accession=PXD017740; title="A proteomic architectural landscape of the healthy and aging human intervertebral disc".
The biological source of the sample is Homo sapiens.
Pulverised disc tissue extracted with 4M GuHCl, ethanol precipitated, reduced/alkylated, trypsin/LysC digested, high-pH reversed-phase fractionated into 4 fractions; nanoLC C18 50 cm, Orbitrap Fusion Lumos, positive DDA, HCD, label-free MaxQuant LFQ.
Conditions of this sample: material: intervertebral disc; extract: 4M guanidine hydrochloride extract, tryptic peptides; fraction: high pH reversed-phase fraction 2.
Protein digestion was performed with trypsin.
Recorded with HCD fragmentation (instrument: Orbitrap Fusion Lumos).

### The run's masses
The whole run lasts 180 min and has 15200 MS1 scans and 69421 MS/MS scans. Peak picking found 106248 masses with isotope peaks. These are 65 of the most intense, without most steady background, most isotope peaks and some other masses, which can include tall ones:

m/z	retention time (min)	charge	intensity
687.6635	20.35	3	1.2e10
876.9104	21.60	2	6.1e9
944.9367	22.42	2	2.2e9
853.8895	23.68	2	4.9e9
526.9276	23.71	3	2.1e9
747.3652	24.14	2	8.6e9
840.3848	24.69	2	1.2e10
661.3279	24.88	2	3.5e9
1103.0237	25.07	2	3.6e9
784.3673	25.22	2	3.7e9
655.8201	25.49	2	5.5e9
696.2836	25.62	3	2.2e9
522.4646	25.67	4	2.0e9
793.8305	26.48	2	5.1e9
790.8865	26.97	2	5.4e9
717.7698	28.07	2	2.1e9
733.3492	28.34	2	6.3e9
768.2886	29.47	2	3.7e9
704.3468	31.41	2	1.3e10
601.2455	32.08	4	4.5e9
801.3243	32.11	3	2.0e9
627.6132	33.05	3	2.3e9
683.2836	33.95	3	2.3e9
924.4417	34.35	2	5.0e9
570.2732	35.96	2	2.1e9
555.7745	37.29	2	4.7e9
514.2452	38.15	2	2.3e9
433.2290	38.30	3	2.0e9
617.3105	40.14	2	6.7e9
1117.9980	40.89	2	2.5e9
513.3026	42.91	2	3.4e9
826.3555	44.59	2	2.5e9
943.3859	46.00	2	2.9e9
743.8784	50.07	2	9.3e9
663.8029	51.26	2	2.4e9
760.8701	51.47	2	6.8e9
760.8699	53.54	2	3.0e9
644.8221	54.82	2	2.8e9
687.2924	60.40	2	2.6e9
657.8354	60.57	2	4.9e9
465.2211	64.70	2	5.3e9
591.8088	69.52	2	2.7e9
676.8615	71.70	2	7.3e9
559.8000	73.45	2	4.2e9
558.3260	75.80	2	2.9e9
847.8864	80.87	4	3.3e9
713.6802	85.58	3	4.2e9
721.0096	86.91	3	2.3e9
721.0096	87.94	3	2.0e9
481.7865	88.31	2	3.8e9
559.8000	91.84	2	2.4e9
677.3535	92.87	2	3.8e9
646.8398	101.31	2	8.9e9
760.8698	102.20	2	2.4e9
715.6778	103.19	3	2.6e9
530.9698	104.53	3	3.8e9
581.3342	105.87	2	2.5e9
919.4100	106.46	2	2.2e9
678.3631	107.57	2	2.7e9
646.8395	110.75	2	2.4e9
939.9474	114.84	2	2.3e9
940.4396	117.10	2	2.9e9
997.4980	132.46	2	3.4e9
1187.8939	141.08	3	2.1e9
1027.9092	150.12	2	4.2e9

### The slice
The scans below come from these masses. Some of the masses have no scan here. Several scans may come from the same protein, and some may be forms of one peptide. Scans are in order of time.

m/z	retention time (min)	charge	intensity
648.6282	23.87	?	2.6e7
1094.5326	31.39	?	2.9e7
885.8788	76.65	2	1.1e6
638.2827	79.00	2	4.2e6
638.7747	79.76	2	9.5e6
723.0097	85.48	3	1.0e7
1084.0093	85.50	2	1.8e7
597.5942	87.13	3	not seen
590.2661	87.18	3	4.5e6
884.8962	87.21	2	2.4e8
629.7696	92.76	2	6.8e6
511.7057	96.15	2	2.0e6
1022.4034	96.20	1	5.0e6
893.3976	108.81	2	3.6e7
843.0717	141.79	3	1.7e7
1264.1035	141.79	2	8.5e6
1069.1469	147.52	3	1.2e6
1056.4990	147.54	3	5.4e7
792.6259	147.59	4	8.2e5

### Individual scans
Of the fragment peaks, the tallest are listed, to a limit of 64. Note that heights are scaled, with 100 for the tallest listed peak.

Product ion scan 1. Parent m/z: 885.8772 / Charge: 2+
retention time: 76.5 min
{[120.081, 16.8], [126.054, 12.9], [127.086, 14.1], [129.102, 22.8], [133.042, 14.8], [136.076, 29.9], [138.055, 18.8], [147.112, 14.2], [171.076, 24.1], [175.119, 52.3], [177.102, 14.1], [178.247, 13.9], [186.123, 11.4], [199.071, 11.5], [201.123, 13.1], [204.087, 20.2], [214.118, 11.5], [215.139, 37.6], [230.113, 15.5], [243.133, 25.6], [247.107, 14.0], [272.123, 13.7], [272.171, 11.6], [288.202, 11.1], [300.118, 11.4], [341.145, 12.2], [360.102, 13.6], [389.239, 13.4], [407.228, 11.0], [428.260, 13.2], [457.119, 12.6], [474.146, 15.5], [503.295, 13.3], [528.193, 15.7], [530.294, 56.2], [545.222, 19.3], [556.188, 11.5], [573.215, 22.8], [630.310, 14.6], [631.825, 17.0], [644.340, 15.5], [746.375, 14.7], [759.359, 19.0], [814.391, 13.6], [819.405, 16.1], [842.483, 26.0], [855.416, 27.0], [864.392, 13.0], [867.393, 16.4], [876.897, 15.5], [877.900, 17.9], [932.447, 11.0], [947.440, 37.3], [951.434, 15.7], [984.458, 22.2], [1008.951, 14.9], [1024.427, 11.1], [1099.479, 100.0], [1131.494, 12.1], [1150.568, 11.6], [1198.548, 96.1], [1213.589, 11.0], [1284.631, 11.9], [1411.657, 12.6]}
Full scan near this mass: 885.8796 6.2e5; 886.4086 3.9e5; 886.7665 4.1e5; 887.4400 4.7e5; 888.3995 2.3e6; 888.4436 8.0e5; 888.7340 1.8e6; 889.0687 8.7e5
Peak assignments:
y1: 147.112
y3: 389.239
y7: 855.416
y8: 984.458
y9: 1099.479
y10: 1198.548
y12: 1411.657
b3: 360.102
b4: 474.146
b5: 573.215
y1-H2O: 129.102
b4-NH3: 457.119
b5-NH3: 556.188
a5: 545.222
immonium Y: 136.076
Proposed sequence: DN(+0.98)ENVVN(+0.98)EYSSELEK (very high)

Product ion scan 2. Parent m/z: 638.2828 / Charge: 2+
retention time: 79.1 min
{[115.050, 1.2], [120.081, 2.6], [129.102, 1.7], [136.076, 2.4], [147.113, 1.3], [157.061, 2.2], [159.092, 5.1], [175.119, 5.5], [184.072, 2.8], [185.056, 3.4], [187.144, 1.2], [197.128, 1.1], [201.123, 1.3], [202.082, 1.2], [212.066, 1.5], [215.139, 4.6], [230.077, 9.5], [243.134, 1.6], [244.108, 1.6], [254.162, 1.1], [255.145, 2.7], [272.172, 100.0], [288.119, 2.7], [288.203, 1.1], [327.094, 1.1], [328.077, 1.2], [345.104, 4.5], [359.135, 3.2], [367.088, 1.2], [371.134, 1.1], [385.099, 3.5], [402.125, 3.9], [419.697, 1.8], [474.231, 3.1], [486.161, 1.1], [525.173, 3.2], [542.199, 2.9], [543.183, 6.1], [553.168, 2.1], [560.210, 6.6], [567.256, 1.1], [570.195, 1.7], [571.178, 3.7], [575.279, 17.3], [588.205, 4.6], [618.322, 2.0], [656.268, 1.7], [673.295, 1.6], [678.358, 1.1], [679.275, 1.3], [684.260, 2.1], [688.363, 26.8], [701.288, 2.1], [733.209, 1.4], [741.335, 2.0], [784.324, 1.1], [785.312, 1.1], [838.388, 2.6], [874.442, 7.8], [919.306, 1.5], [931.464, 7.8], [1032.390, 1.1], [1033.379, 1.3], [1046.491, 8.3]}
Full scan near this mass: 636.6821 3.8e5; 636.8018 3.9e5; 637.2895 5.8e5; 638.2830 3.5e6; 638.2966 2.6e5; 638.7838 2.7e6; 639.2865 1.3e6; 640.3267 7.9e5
Peak assignments:
y1: 175.119
y2: 272.172
y4: 474.231
y5: 575.279
y6: 688.363
y7: 874.442
y8: 931.464
y9: 1046.491
b2: 230.077
b3: 345.104
b4: 402.125
b5: 588.205
b6: 701.288
y2-H2O: 254.162
y2-NH3: 255.145
b2-H2O: 212.066
b3-H2O: 327.094
b3-NH3: 328.077
b4-NH3: 385.099
b5-H2O: 570.195
b5-NH3: 571.178
b6-NH3: 684.260
b7-H2O: 784.324
b7-NH3: 785.312
a2: 202.082
a5: 560.210
a6: 673.295
internal LT-CO: 187.144
internal LT-H2O: 197.128
internal LT: 215.139
internal GW: 244.108
internal DGW: 359.135
immonium W: 159.092
Proposed sequence: DNDGWLTSDPR (very high)

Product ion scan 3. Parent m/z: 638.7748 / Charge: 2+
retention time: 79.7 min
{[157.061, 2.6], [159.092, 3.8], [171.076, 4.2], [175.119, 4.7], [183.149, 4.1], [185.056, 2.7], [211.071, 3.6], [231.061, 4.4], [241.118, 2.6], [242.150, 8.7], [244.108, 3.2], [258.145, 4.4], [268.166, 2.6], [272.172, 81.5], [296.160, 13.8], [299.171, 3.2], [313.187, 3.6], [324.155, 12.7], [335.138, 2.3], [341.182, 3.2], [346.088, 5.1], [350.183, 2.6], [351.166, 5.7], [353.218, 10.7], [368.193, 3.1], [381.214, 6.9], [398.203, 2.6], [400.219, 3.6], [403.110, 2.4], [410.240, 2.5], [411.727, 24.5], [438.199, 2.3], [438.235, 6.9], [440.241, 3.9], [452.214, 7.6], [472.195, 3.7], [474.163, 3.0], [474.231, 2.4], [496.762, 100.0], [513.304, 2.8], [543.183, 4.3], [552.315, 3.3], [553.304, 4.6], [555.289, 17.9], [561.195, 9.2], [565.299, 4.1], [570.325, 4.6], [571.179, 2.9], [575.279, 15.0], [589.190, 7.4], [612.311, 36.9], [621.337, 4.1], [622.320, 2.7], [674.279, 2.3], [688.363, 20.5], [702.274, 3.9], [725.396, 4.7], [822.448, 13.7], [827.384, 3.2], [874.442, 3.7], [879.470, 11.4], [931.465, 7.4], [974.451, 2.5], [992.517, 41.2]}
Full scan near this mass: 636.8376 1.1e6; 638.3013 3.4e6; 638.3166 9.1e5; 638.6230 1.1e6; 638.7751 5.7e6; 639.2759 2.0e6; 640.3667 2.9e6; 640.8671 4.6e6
Compared with scan 2, the neutral mass is about 0.98 Da heavier. The peaks in common include scan 2's y1, y2, y4, y5, y6, y7 and y8. Moved by the same mass: that scan's b2 to 231.061, b3 to 346.088, b4 to 403.110, b5 to 589.190, b6 to 702.274.
Peak assignments:
y1: 175.119
y2: 272.172
y4: 474.231
y5: 575.279
y6: 688.363
y7: 874.442
y8: 931.465
b2: 231.061
b3: 346.088
b4: 403.110
b5: 589.190
b6: 702.274
b5-H2O: 571.179
a5: 561.195
a6: 674.279
internal N(+0.98)DGW: 474.163
immonium W: 159.092
Proposed sequence: DN(+0.98)DGWLTSDPR (very high)

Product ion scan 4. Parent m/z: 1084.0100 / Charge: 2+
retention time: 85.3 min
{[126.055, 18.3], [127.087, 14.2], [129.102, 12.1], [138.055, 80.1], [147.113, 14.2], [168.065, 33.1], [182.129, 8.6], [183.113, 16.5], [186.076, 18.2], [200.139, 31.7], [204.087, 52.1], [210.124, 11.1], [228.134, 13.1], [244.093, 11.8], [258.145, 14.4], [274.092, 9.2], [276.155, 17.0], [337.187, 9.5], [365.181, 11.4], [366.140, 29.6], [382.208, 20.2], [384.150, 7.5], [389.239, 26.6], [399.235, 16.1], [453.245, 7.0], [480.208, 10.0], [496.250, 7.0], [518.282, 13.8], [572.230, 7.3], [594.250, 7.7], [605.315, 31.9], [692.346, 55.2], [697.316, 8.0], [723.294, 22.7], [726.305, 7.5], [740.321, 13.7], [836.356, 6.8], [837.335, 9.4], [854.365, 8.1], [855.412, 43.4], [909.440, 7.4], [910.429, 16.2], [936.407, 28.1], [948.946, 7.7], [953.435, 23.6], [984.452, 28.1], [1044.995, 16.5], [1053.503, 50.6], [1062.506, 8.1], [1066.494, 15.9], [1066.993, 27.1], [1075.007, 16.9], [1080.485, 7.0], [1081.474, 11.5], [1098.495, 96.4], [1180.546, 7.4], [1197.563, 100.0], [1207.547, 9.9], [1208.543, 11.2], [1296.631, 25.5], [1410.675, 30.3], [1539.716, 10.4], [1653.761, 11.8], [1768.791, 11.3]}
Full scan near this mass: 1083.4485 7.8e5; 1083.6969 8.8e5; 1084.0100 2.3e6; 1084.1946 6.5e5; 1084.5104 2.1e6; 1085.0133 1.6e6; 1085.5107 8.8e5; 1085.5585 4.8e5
Relative to scan 1, this peptide measures about 396.27 Da heavier. Recurring here: scan 1's y1, y3, y7 and y8.
Peak assignments:
y1: 147.113
y2: 276.155
y3: 389.239
y4: 518.282
y5: 605.315
y6: 692.346
y7: 855.412
y8: 984.452
y9: 1098.495
y10: 1197.563
y11: 1296.631
y12: 1410.675
y13: 1539.716
y14: 1653.761
y15: 1768.791
b2: 228.134
b3: 399.235
y1-H2O: 129.102
y2-H2O: 258.145
y9-H2O: 1080.485
y9-NH3: 1081.474
y10-NH3: 1180.546
b2-H2O: 210.124
b3-NH3: 382.208
b4-H2O: 496.250
b6-NH3: 740.321
b7-NH3: 854.365
b8-NH3: 953.435
a2: 200.139
prec-H2O^2+: 1075.007
internal NE: 244.093
Proposed sequence: QVK(+43.01)DNENVVNEYSSELEK (high)

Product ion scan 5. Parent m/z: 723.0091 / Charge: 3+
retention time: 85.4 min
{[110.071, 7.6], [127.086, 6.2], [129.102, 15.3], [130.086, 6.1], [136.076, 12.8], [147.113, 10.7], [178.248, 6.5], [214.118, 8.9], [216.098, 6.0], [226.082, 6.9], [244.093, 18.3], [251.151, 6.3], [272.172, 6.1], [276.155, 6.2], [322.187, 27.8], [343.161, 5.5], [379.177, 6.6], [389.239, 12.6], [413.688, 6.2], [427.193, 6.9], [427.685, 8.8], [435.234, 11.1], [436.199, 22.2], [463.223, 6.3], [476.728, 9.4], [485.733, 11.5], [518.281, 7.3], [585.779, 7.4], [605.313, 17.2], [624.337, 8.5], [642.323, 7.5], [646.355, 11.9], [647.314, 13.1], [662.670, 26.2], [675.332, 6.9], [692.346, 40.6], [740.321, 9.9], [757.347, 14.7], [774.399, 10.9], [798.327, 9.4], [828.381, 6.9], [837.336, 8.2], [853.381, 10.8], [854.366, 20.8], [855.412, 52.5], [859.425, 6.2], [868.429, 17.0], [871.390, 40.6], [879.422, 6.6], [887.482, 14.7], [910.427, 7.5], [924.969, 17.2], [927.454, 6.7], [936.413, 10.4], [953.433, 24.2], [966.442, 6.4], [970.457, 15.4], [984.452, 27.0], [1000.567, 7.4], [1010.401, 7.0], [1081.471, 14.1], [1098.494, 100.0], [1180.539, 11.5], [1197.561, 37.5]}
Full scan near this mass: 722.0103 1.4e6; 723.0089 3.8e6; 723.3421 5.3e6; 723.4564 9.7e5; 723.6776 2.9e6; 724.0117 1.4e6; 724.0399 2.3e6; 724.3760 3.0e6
Peak assignments:
y1: 147.113
y2: 276.155
y3: 389.239
y4: 518.281
y5: 605.313
y6: 692.346
y7: 855.412
y8: 984.452
y9: 1098.494
y10: 1197.561
b6: 757.347
b6^2+: 379.177
b7: 871.390
b7^2+: 436.199
b8: 970.457
b8^2+: 485.733
y1-H2O: 129.102
y1-NH3: 130.086
y8-H2O: 966.442
y9-NH3: 1081.471
y10-NH3: 1180.539
b6-NH3: 740.321
b7-H2O: 853.381
b7-NH3: 854.366
b7-H2O^2+: 427.193
b7-NH3^2+: 427.685
b8-NH3: 953.433
b8-H2O^2+: 476.728
internal NV: 214.118
internal NE-CO: 216.098
internal NE-H2O: 226.082
internal NE: 244.093
internal ENV: 343.161
immonium Y: 136.076
Proposed sequence: QVK(+43.01)DNENVVNEYSSELEK (low); else (+43.01)-QVKDNENVVNEYSSELEK (low)
Too few site-determining ions to place the modification firmly.

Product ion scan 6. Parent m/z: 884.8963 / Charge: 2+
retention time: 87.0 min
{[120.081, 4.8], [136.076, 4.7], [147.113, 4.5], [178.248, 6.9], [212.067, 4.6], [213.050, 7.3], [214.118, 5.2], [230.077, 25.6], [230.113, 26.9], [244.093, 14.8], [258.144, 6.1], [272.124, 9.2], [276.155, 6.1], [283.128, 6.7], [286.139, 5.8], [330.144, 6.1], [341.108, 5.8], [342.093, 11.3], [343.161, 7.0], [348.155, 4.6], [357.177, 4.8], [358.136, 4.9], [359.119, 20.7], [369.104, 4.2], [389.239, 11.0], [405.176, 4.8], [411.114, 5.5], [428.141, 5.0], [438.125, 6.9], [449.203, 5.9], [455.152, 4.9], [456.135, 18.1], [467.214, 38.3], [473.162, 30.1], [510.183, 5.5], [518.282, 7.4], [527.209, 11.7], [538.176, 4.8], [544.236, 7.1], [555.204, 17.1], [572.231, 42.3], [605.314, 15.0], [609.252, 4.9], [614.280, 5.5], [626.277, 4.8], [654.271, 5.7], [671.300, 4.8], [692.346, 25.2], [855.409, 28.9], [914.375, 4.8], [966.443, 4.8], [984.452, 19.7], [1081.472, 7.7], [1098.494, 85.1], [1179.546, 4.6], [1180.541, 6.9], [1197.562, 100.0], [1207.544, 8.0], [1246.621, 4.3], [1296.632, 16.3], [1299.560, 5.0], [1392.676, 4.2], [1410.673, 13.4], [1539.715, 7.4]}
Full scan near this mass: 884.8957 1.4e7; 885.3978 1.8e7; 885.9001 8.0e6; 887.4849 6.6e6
Relative to scan 1, this peptide measures about 1.96 Da lighter. The peaks in common include that scan's y1, y3, y7 and y8.
Peak assignments:
y1: 147.113
y2: 276.155
y3: 389.239
y4: 518.282
y5: 605.314
y6: 692.346
y7: 855.409
y8: 984.452
y9: 1098.494
y10: 1197.562
y11: 1296.632
y12: 1410.673
y13: 1539.715
b2: 230.077
b3: 359.119
b4: 473.162
b5: 572.231
b6: 671.300
y2-H2O: 258.144
y8-H2O: 966.443
y9-NH3: 1081.472
y10-H2O: 1179.546
y10-NH3: 1180.541
b2-H2O: 212.067
b2-NH3: 213.050
b3-H2O: 341.108
b3-NH3: 342.093
b4-H2O: 455.152
b4-NH3: 456.135
b5-NH3: 555.204
b6-NH3: 654.271
a5: 544.236
internal NV: 214.118
internal NE: 244.093
internal ENV: 343.161
internal NEN: 358.136
immonium Y: 136.076
Proposed sequence: DNENVVNEYSSELEK (very high)

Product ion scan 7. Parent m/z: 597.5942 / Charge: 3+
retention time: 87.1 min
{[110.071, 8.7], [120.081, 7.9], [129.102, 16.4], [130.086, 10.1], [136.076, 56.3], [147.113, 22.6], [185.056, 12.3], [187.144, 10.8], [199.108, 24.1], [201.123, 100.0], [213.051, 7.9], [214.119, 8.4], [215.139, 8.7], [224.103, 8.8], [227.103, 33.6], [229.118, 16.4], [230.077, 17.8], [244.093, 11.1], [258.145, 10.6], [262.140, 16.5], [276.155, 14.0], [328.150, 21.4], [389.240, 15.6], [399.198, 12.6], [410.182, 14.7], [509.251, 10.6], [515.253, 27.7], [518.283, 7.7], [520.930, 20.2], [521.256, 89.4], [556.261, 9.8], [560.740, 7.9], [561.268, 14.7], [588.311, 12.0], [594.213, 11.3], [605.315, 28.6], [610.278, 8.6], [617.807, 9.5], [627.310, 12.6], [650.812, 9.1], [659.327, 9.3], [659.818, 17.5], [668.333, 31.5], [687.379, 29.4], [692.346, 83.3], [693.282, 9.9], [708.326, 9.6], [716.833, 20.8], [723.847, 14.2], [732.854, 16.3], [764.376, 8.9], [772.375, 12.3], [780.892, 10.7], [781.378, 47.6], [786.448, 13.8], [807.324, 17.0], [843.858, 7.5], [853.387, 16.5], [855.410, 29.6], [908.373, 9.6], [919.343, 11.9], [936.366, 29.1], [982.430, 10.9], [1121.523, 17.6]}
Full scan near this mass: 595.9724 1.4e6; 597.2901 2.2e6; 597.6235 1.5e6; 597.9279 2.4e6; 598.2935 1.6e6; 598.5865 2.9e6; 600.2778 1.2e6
Compared with scan 6, the neutral mass is about 21.98 Da heavier. Recurring here: that scan's b2, y1, y2, y3, y4, y5, y6 and y7.
Peak assignments:
y1: 147.113
y2: 276.155
y3: 389.240
y4: 518.283
y5: 605.315
y6: 692.346
y7: 855.410
y9^2+: 560.740
y10^2+: 610.278
y12^2+: 716.833
b2: 230.077
b8: 936.366
y1-H2O: 129.102
y1-NH3: 130.086
y2-H2O: 258.145
y11-H2O^2+: 650.812
y12-NH3^2+: 708.326
b2-NH3: 213.051
b8-NH3: 919.343
a8: 908.373
immonium Y: 136.076
Proposed sequence: DNENVVNEYSSELEK with a sodium ion in place of a proton (+21.982 Da) (unlocalised) (high)

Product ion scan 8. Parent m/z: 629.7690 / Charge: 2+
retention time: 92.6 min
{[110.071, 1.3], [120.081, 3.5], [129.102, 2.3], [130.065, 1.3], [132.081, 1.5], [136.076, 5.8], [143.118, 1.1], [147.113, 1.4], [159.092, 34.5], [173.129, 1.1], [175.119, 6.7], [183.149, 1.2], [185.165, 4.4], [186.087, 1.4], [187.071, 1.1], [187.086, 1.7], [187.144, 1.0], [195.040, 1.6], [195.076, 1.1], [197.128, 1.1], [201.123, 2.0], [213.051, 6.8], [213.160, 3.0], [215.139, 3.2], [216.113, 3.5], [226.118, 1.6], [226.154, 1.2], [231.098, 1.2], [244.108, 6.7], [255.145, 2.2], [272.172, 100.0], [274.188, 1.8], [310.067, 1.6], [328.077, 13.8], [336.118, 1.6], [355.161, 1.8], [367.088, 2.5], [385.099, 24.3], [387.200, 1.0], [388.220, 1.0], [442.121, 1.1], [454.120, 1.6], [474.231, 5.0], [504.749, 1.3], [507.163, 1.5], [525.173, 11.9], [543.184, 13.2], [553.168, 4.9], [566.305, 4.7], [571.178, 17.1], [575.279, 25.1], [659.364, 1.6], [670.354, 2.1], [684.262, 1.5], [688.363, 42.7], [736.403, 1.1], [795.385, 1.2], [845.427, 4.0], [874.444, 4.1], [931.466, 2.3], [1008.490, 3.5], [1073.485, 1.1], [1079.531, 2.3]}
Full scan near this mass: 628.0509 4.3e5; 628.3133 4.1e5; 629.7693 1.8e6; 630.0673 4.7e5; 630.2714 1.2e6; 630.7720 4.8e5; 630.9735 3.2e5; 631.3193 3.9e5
Compared with scan 2, the neutral mass is about 17.03 Da lighter. Recurring here: that scan's y1, y2, y4, y5, y6, y7 and y8. Shifted by that mass: that scan's b2 to 213.051, b3 to 328.077, b4 to 385.099, b5 to 571.178, b6 to 684.262.
Peak assignments:
y1: 175.119
y2: 272.172
y3: 387.200
y4: 474.231
y5: 575.279
y6: 688.363
y7: 874.444
y8: 931.466
b2: 213.051
b3: 328.077
b4: 385.099
b5: 571.178
b6: 684.262
y2-NH3: 255.145
y6-H2O: 670.354
b2-H2O: 195.040
b3-H2O: 310.067
b4-H2O: 367.088
b5-H2O: 553.168
a5: 543.184
internal LT-CO: 187.144
internal LT-H2O: 197.128
internal LT: 215.139
internal GW-CO: 216.113
internal GW: 244.108
immonium W: 159.092
Proposed sequence: DN(-17.03)DGWLTSDPR (moderate)

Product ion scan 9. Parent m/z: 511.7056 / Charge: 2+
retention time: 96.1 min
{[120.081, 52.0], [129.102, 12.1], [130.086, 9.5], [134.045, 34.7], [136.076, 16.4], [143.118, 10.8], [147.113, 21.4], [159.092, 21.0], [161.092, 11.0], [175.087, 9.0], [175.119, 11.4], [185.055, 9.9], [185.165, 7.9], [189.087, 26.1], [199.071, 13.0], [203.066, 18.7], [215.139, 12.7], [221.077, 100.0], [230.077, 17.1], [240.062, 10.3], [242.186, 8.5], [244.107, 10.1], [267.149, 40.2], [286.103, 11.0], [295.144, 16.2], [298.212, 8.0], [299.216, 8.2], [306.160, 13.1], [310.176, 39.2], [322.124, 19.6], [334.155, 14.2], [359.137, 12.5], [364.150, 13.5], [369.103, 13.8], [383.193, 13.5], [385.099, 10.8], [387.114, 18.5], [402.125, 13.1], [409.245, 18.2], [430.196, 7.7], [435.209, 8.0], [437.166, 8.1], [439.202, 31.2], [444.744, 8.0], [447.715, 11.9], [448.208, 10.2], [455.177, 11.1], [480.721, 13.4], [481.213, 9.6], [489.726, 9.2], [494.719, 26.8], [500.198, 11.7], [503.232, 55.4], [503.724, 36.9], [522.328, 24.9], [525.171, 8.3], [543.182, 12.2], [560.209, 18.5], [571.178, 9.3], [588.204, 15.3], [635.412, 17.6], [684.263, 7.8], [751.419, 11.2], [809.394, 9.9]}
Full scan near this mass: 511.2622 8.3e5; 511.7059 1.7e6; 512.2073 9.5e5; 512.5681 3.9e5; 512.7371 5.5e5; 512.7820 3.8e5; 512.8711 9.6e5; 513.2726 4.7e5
Against scan 2, this peptide measures about 253.15 Da lighter. The peaks in common include that scan's b2, b4 and b5. Moved by the same mass: that scan's y4 to 221.077 (y2 here), y5 to 322.124 (y3 here), y6 to 435.209 (y4 here).
Peak assignments:
y1: 134.045
y2: 221.077
y3: 322.124
y4: 435.209
b2: 230.077
b4: 402.125
b5: 588.204
y2-H2O: 203.066
b4-NH3: 385.099
b5-NH3: 571.178
b6-NH3: 684.263
a5: 560.209
internal DGW: 359.137
immonium W: 159.092
Proposed sequence: DNDGWLTSD (very high)

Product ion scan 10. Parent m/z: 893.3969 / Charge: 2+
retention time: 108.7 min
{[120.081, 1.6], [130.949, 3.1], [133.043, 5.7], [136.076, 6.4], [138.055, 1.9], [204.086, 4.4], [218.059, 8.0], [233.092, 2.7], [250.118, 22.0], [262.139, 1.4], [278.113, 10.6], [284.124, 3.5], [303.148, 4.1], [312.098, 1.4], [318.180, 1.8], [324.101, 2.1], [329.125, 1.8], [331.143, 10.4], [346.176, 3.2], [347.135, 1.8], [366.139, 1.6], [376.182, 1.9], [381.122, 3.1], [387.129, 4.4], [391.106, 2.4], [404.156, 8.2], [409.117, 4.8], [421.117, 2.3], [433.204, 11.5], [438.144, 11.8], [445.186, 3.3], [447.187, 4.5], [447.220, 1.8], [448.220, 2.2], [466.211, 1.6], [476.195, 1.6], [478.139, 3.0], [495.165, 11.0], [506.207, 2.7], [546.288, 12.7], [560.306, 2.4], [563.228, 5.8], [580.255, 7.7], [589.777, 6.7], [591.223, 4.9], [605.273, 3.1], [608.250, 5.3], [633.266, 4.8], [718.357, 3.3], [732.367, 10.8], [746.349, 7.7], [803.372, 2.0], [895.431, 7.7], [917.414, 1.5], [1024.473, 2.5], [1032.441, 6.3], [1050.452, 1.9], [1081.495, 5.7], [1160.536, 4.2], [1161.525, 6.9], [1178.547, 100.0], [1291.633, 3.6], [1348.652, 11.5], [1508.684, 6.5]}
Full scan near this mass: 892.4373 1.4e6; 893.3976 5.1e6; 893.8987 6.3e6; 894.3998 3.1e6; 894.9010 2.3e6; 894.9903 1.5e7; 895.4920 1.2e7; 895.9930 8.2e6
Peak assignments:
y2: 262.139
y3: 376.182
y4: 433.204
y5: 546.288
y6: 732.367
y7: 895.431
y7^2+: 448.220
y8: 1024.473
y9: 1081.495
y10: 1178.547
y10^2+: 589.777
y11: 1291.633
y12: 1348.652
y13: 1508.684
b2: 278.113
b3: 438.144
b4: 495.165
b5: 608.250
y10-H2O: 1160.536
y10-NH3: 1161.525
b3-NH3: 421.117
b4-NH3: 478.139
b5-NH3: 591.223
a2: 250.118
a5: 580.255
internal C(+57.02)G: 218.059
internal PGE: 284.124
internal YC(+57.02): 324.101
internal C(+57.02)GL: 331.143
internal YC(+57.02)G: 381.122
internal PGEY: 447.187
internal PGEYW: 633.266
internal PGEYWL: 746.349
immonium C(cam): 133.043
immonium Y: 136.076
Proposed sequence: NYC(+57.02)GLPGEYWLGNDK (very high)

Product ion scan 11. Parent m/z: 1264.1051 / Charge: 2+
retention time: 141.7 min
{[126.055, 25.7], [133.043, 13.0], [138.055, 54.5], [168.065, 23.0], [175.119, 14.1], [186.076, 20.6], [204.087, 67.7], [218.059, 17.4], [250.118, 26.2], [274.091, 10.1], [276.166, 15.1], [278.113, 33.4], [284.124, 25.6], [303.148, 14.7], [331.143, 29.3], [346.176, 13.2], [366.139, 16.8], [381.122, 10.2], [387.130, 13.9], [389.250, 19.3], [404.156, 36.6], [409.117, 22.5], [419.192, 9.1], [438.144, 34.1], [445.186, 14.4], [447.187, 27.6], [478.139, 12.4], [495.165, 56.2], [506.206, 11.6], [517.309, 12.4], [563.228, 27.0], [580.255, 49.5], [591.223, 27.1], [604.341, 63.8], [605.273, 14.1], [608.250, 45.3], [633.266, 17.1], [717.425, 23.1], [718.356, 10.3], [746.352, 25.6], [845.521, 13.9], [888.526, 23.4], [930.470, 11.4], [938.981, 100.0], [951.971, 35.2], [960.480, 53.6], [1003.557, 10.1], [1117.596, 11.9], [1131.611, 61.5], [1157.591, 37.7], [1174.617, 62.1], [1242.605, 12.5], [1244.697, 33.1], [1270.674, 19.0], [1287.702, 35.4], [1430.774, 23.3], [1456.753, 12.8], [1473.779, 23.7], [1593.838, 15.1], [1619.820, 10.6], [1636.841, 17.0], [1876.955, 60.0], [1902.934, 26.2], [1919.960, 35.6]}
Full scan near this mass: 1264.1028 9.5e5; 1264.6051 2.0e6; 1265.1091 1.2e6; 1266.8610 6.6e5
Against scan 10, the neutral mass is about 741.42 Da heavier. The peaks in common include that scan's b2, b3, b4 and b5. Moved by the same mass: scan 10's y2 to 1003.557 (y8 here), y3 to 1117.596 (y9 here), y4 to 1174.617 (y10 here), y5 to 1287.702 (y11 here), y6 to 1473.779 (y12 here).
Peak assignments:
y1: 175.119
y2: 276.166
y3: 389.250
y4: 517.309
y5: 604.341
y6: 717.425
y7: 888.526
y8: 1003.557
y9: 1117.596
y10: 1174.617
y11: 1287.702
y12: 1473.779
y13: 1636.841
y16: 1919.960
y16^2+: 960.480
b2: 278.113
b3: 438.144
b4: 495.165
b5: 608.250
y10-NH3: 1157.591
y11-NH3: 1270.674
y12-NH3: 1456.753
y13-NH3: 1619.820
y16-NH3: 1902.934
y16-NH3^2+: 951.971
b4-NH3: 478.139
b5-NH3: 591.223
a2: 250.118
a5: 580.255
internal C(+57.02)G: 218.059
internal PGE: 284.124
internal C(+57.02)GL: 331.143
internal YC(+57.02)G: 381.122
internal PGEY: 447.187
internal PGEYW: 633.266
internal PGEYWL: 746.352
immonium C(cam): 133.043
Proposed sequence: NYC(+57.02)GLPGEYWLGNDK(+43.01)ISQLTR (high)

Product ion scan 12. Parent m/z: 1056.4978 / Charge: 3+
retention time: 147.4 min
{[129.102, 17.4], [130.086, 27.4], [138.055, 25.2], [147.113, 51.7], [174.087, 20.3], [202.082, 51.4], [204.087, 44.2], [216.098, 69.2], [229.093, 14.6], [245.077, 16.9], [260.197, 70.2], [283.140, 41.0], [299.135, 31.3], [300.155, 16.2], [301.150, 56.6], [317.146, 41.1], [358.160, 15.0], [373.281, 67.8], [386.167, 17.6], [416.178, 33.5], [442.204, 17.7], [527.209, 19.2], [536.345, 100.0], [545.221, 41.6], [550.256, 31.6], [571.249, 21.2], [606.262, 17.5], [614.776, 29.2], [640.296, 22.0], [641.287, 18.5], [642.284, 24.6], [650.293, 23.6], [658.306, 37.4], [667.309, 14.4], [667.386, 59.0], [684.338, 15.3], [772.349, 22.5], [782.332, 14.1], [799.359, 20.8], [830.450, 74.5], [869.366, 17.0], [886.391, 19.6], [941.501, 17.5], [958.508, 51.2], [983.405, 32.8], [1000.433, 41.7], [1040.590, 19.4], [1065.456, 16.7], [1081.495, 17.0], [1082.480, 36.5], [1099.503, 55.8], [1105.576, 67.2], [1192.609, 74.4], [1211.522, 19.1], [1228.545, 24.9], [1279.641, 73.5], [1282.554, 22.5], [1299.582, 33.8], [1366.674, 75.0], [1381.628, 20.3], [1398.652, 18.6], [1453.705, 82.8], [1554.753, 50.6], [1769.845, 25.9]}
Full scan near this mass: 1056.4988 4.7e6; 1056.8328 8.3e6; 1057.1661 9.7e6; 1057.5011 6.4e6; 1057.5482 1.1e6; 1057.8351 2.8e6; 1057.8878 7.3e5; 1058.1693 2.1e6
Peak assignments:
y1: 147.113
y2: 260.197
y3: 373.281
y4: 536.345
y5: 667.386
y6: 830.450
y7: 958.508
y8: 1105.576
y9: 1192.609
y10: 1279.641
y11: 1366.674
y12: 1453.705
y13: 1554.753
y15: 1769.845
b2: 202.082
b3: 301.150
b4: 416.178
b5: 545.221
b6: 658.306
b7: 772.349
b8: 886.391
b9: 1000.433
b10: 1099.503
b11: 1228.545
b12: 1299.582
b13: 1398.652
y1-H2O: 129.102
y1-NH3: 130.086
b3-H2O: 283.140
b5-H2O: 527.209
b6-H2O: 640.296
b8-NH3: 869.366
b9-NH3: 983.405
b10-H2O: 1081.495
b10-NH3: 1082.480
b11-NH3: 1211.522
b12-NH3: 1282.554
b13-NH3: 1381.628
a2: 174.087
internal SQ: 216.098
internal NN: 229.093
internal DE: 245.077
internal SQT-H2O: 299.135
internal VEA: 300.155
internal SQT: 317.146
internal DEL: 358.160
internal NNNV: 442.204
Proposed sequence: NSVDELNNNVEAVSQTSSSSFQYMYLLK (very high)

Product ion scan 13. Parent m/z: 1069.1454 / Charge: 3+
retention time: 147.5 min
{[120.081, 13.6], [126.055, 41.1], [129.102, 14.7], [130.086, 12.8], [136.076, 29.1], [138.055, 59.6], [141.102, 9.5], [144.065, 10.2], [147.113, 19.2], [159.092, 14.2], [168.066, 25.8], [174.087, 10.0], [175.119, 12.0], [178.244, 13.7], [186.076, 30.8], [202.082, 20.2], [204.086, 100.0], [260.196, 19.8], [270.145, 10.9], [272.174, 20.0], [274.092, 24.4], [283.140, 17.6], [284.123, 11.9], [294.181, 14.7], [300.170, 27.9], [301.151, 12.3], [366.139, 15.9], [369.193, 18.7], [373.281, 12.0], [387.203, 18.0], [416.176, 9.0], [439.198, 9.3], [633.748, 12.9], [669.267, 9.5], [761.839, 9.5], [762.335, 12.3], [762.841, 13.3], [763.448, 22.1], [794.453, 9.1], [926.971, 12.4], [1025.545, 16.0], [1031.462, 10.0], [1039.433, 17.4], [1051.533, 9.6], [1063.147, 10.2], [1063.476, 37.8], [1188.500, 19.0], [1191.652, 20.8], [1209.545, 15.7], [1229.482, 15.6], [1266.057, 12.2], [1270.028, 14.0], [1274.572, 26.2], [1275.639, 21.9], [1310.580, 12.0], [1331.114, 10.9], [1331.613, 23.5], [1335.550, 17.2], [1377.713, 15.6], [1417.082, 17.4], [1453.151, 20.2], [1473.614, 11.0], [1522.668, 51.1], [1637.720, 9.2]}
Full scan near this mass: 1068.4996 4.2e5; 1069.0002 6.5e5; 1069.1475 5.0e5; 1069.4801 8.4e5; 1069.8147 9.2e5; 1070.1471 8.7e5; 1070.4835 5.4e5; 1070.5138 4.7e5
Peak assignments:
y1: 147.113
y2: 260.196
y3: 373.281
y22^2+: 1274.572
y23^2+: 1331.114
y25^2+: 1453.151
b2: 202.082
b3: 301.151
b4: 416.176
y1-H2O: 129.102
y1-NH3: 130.086
y22-NH3^2+: 1266.057
b3-H2O: 283.140
b3-NH3: 284.123
a2: 174.087
prec-H2O^3+: 1063.147
prec-NH3^3+: 1063.476
internal FQY: 439.198
immonium F: 120.081
immonium Y: 136.076
y23^2+ M+1: 1331.613
Proposed sequence: NSVDELNNNVEAVSQTSSSSFQYMYLLK plus a calcium ion in place of two protons (+37.947 Da), site not determined (low)

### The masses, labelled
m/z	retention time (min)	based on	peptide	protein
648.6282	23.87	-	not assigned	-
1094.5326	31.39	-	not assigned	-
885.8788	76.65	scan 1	DN(+0.98)ENVVN(+0.98)EYSSELEK	FGB
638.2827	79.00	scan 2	DNDGWLTSDPR	FGB
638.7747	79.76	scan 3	DN(+0.98)DGWLTSDPR	FGB
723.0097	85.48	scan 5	QVK(+43.01)DNENVVNEYSSELEK (site uncertain)	FGB
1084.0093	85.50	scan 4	QVK(+43.01)DNENVVNEYSSELEK	FGB
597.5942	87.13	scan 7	DNENVVNEYSSELEK + a sodium ion in place of a proton (+21.982 Da) (site open)	FGB
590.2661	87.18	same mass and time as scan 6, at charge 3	DNENVVNEYSSELEK	FGB
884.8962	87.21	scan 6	DNENVVNEYSSELEK	FGB
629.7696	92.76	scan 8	DN(-17.03)DGWLTSDPR (uncertain)	FGB, if the peptide is right
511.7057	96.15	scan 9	DNDGWLTSD	FGB
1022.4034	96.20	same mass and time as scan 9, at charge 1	DNDGWLTSD	FGB
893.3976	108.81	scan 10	NYC(+57.02)GLPGEYWLGNDK	FGB
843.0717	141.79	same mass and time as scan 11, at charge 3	NYC(+57.02)GLPGEYWLGNDK(+43.01)ISQLTR	FGB
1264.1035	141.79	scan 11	NYC(+57.02)GLPGEYWLGNDK(+43.01)ISQLTR	FGB
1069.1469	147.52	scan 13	NSVDELNNNVEAVSQTSSSSFQYMYLLK plus a calcium ion in place of two protons (+37.947 Da), site not determined (only a guess)	FGB, if the peptide is right
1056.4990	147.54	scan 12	NSVDELNNNVEAVSQTSSSSFQYMYLLK	FGB
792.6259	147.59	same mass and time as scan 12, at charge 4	NSVDELNNNVEAVSQTSSSSFQYMYLLK	FGB

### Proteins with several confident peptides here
- Scans 1, 2, 3, 4, 5, 6, 7, 9, 10, 11 and 12: 7 peptides of Fibrinogen beta chain (FGB, P02675). These scans cover residues 125-152, 161-178, 314-334 and 411-421 of its 491 residues. Scans 8 and 13 may belong here too.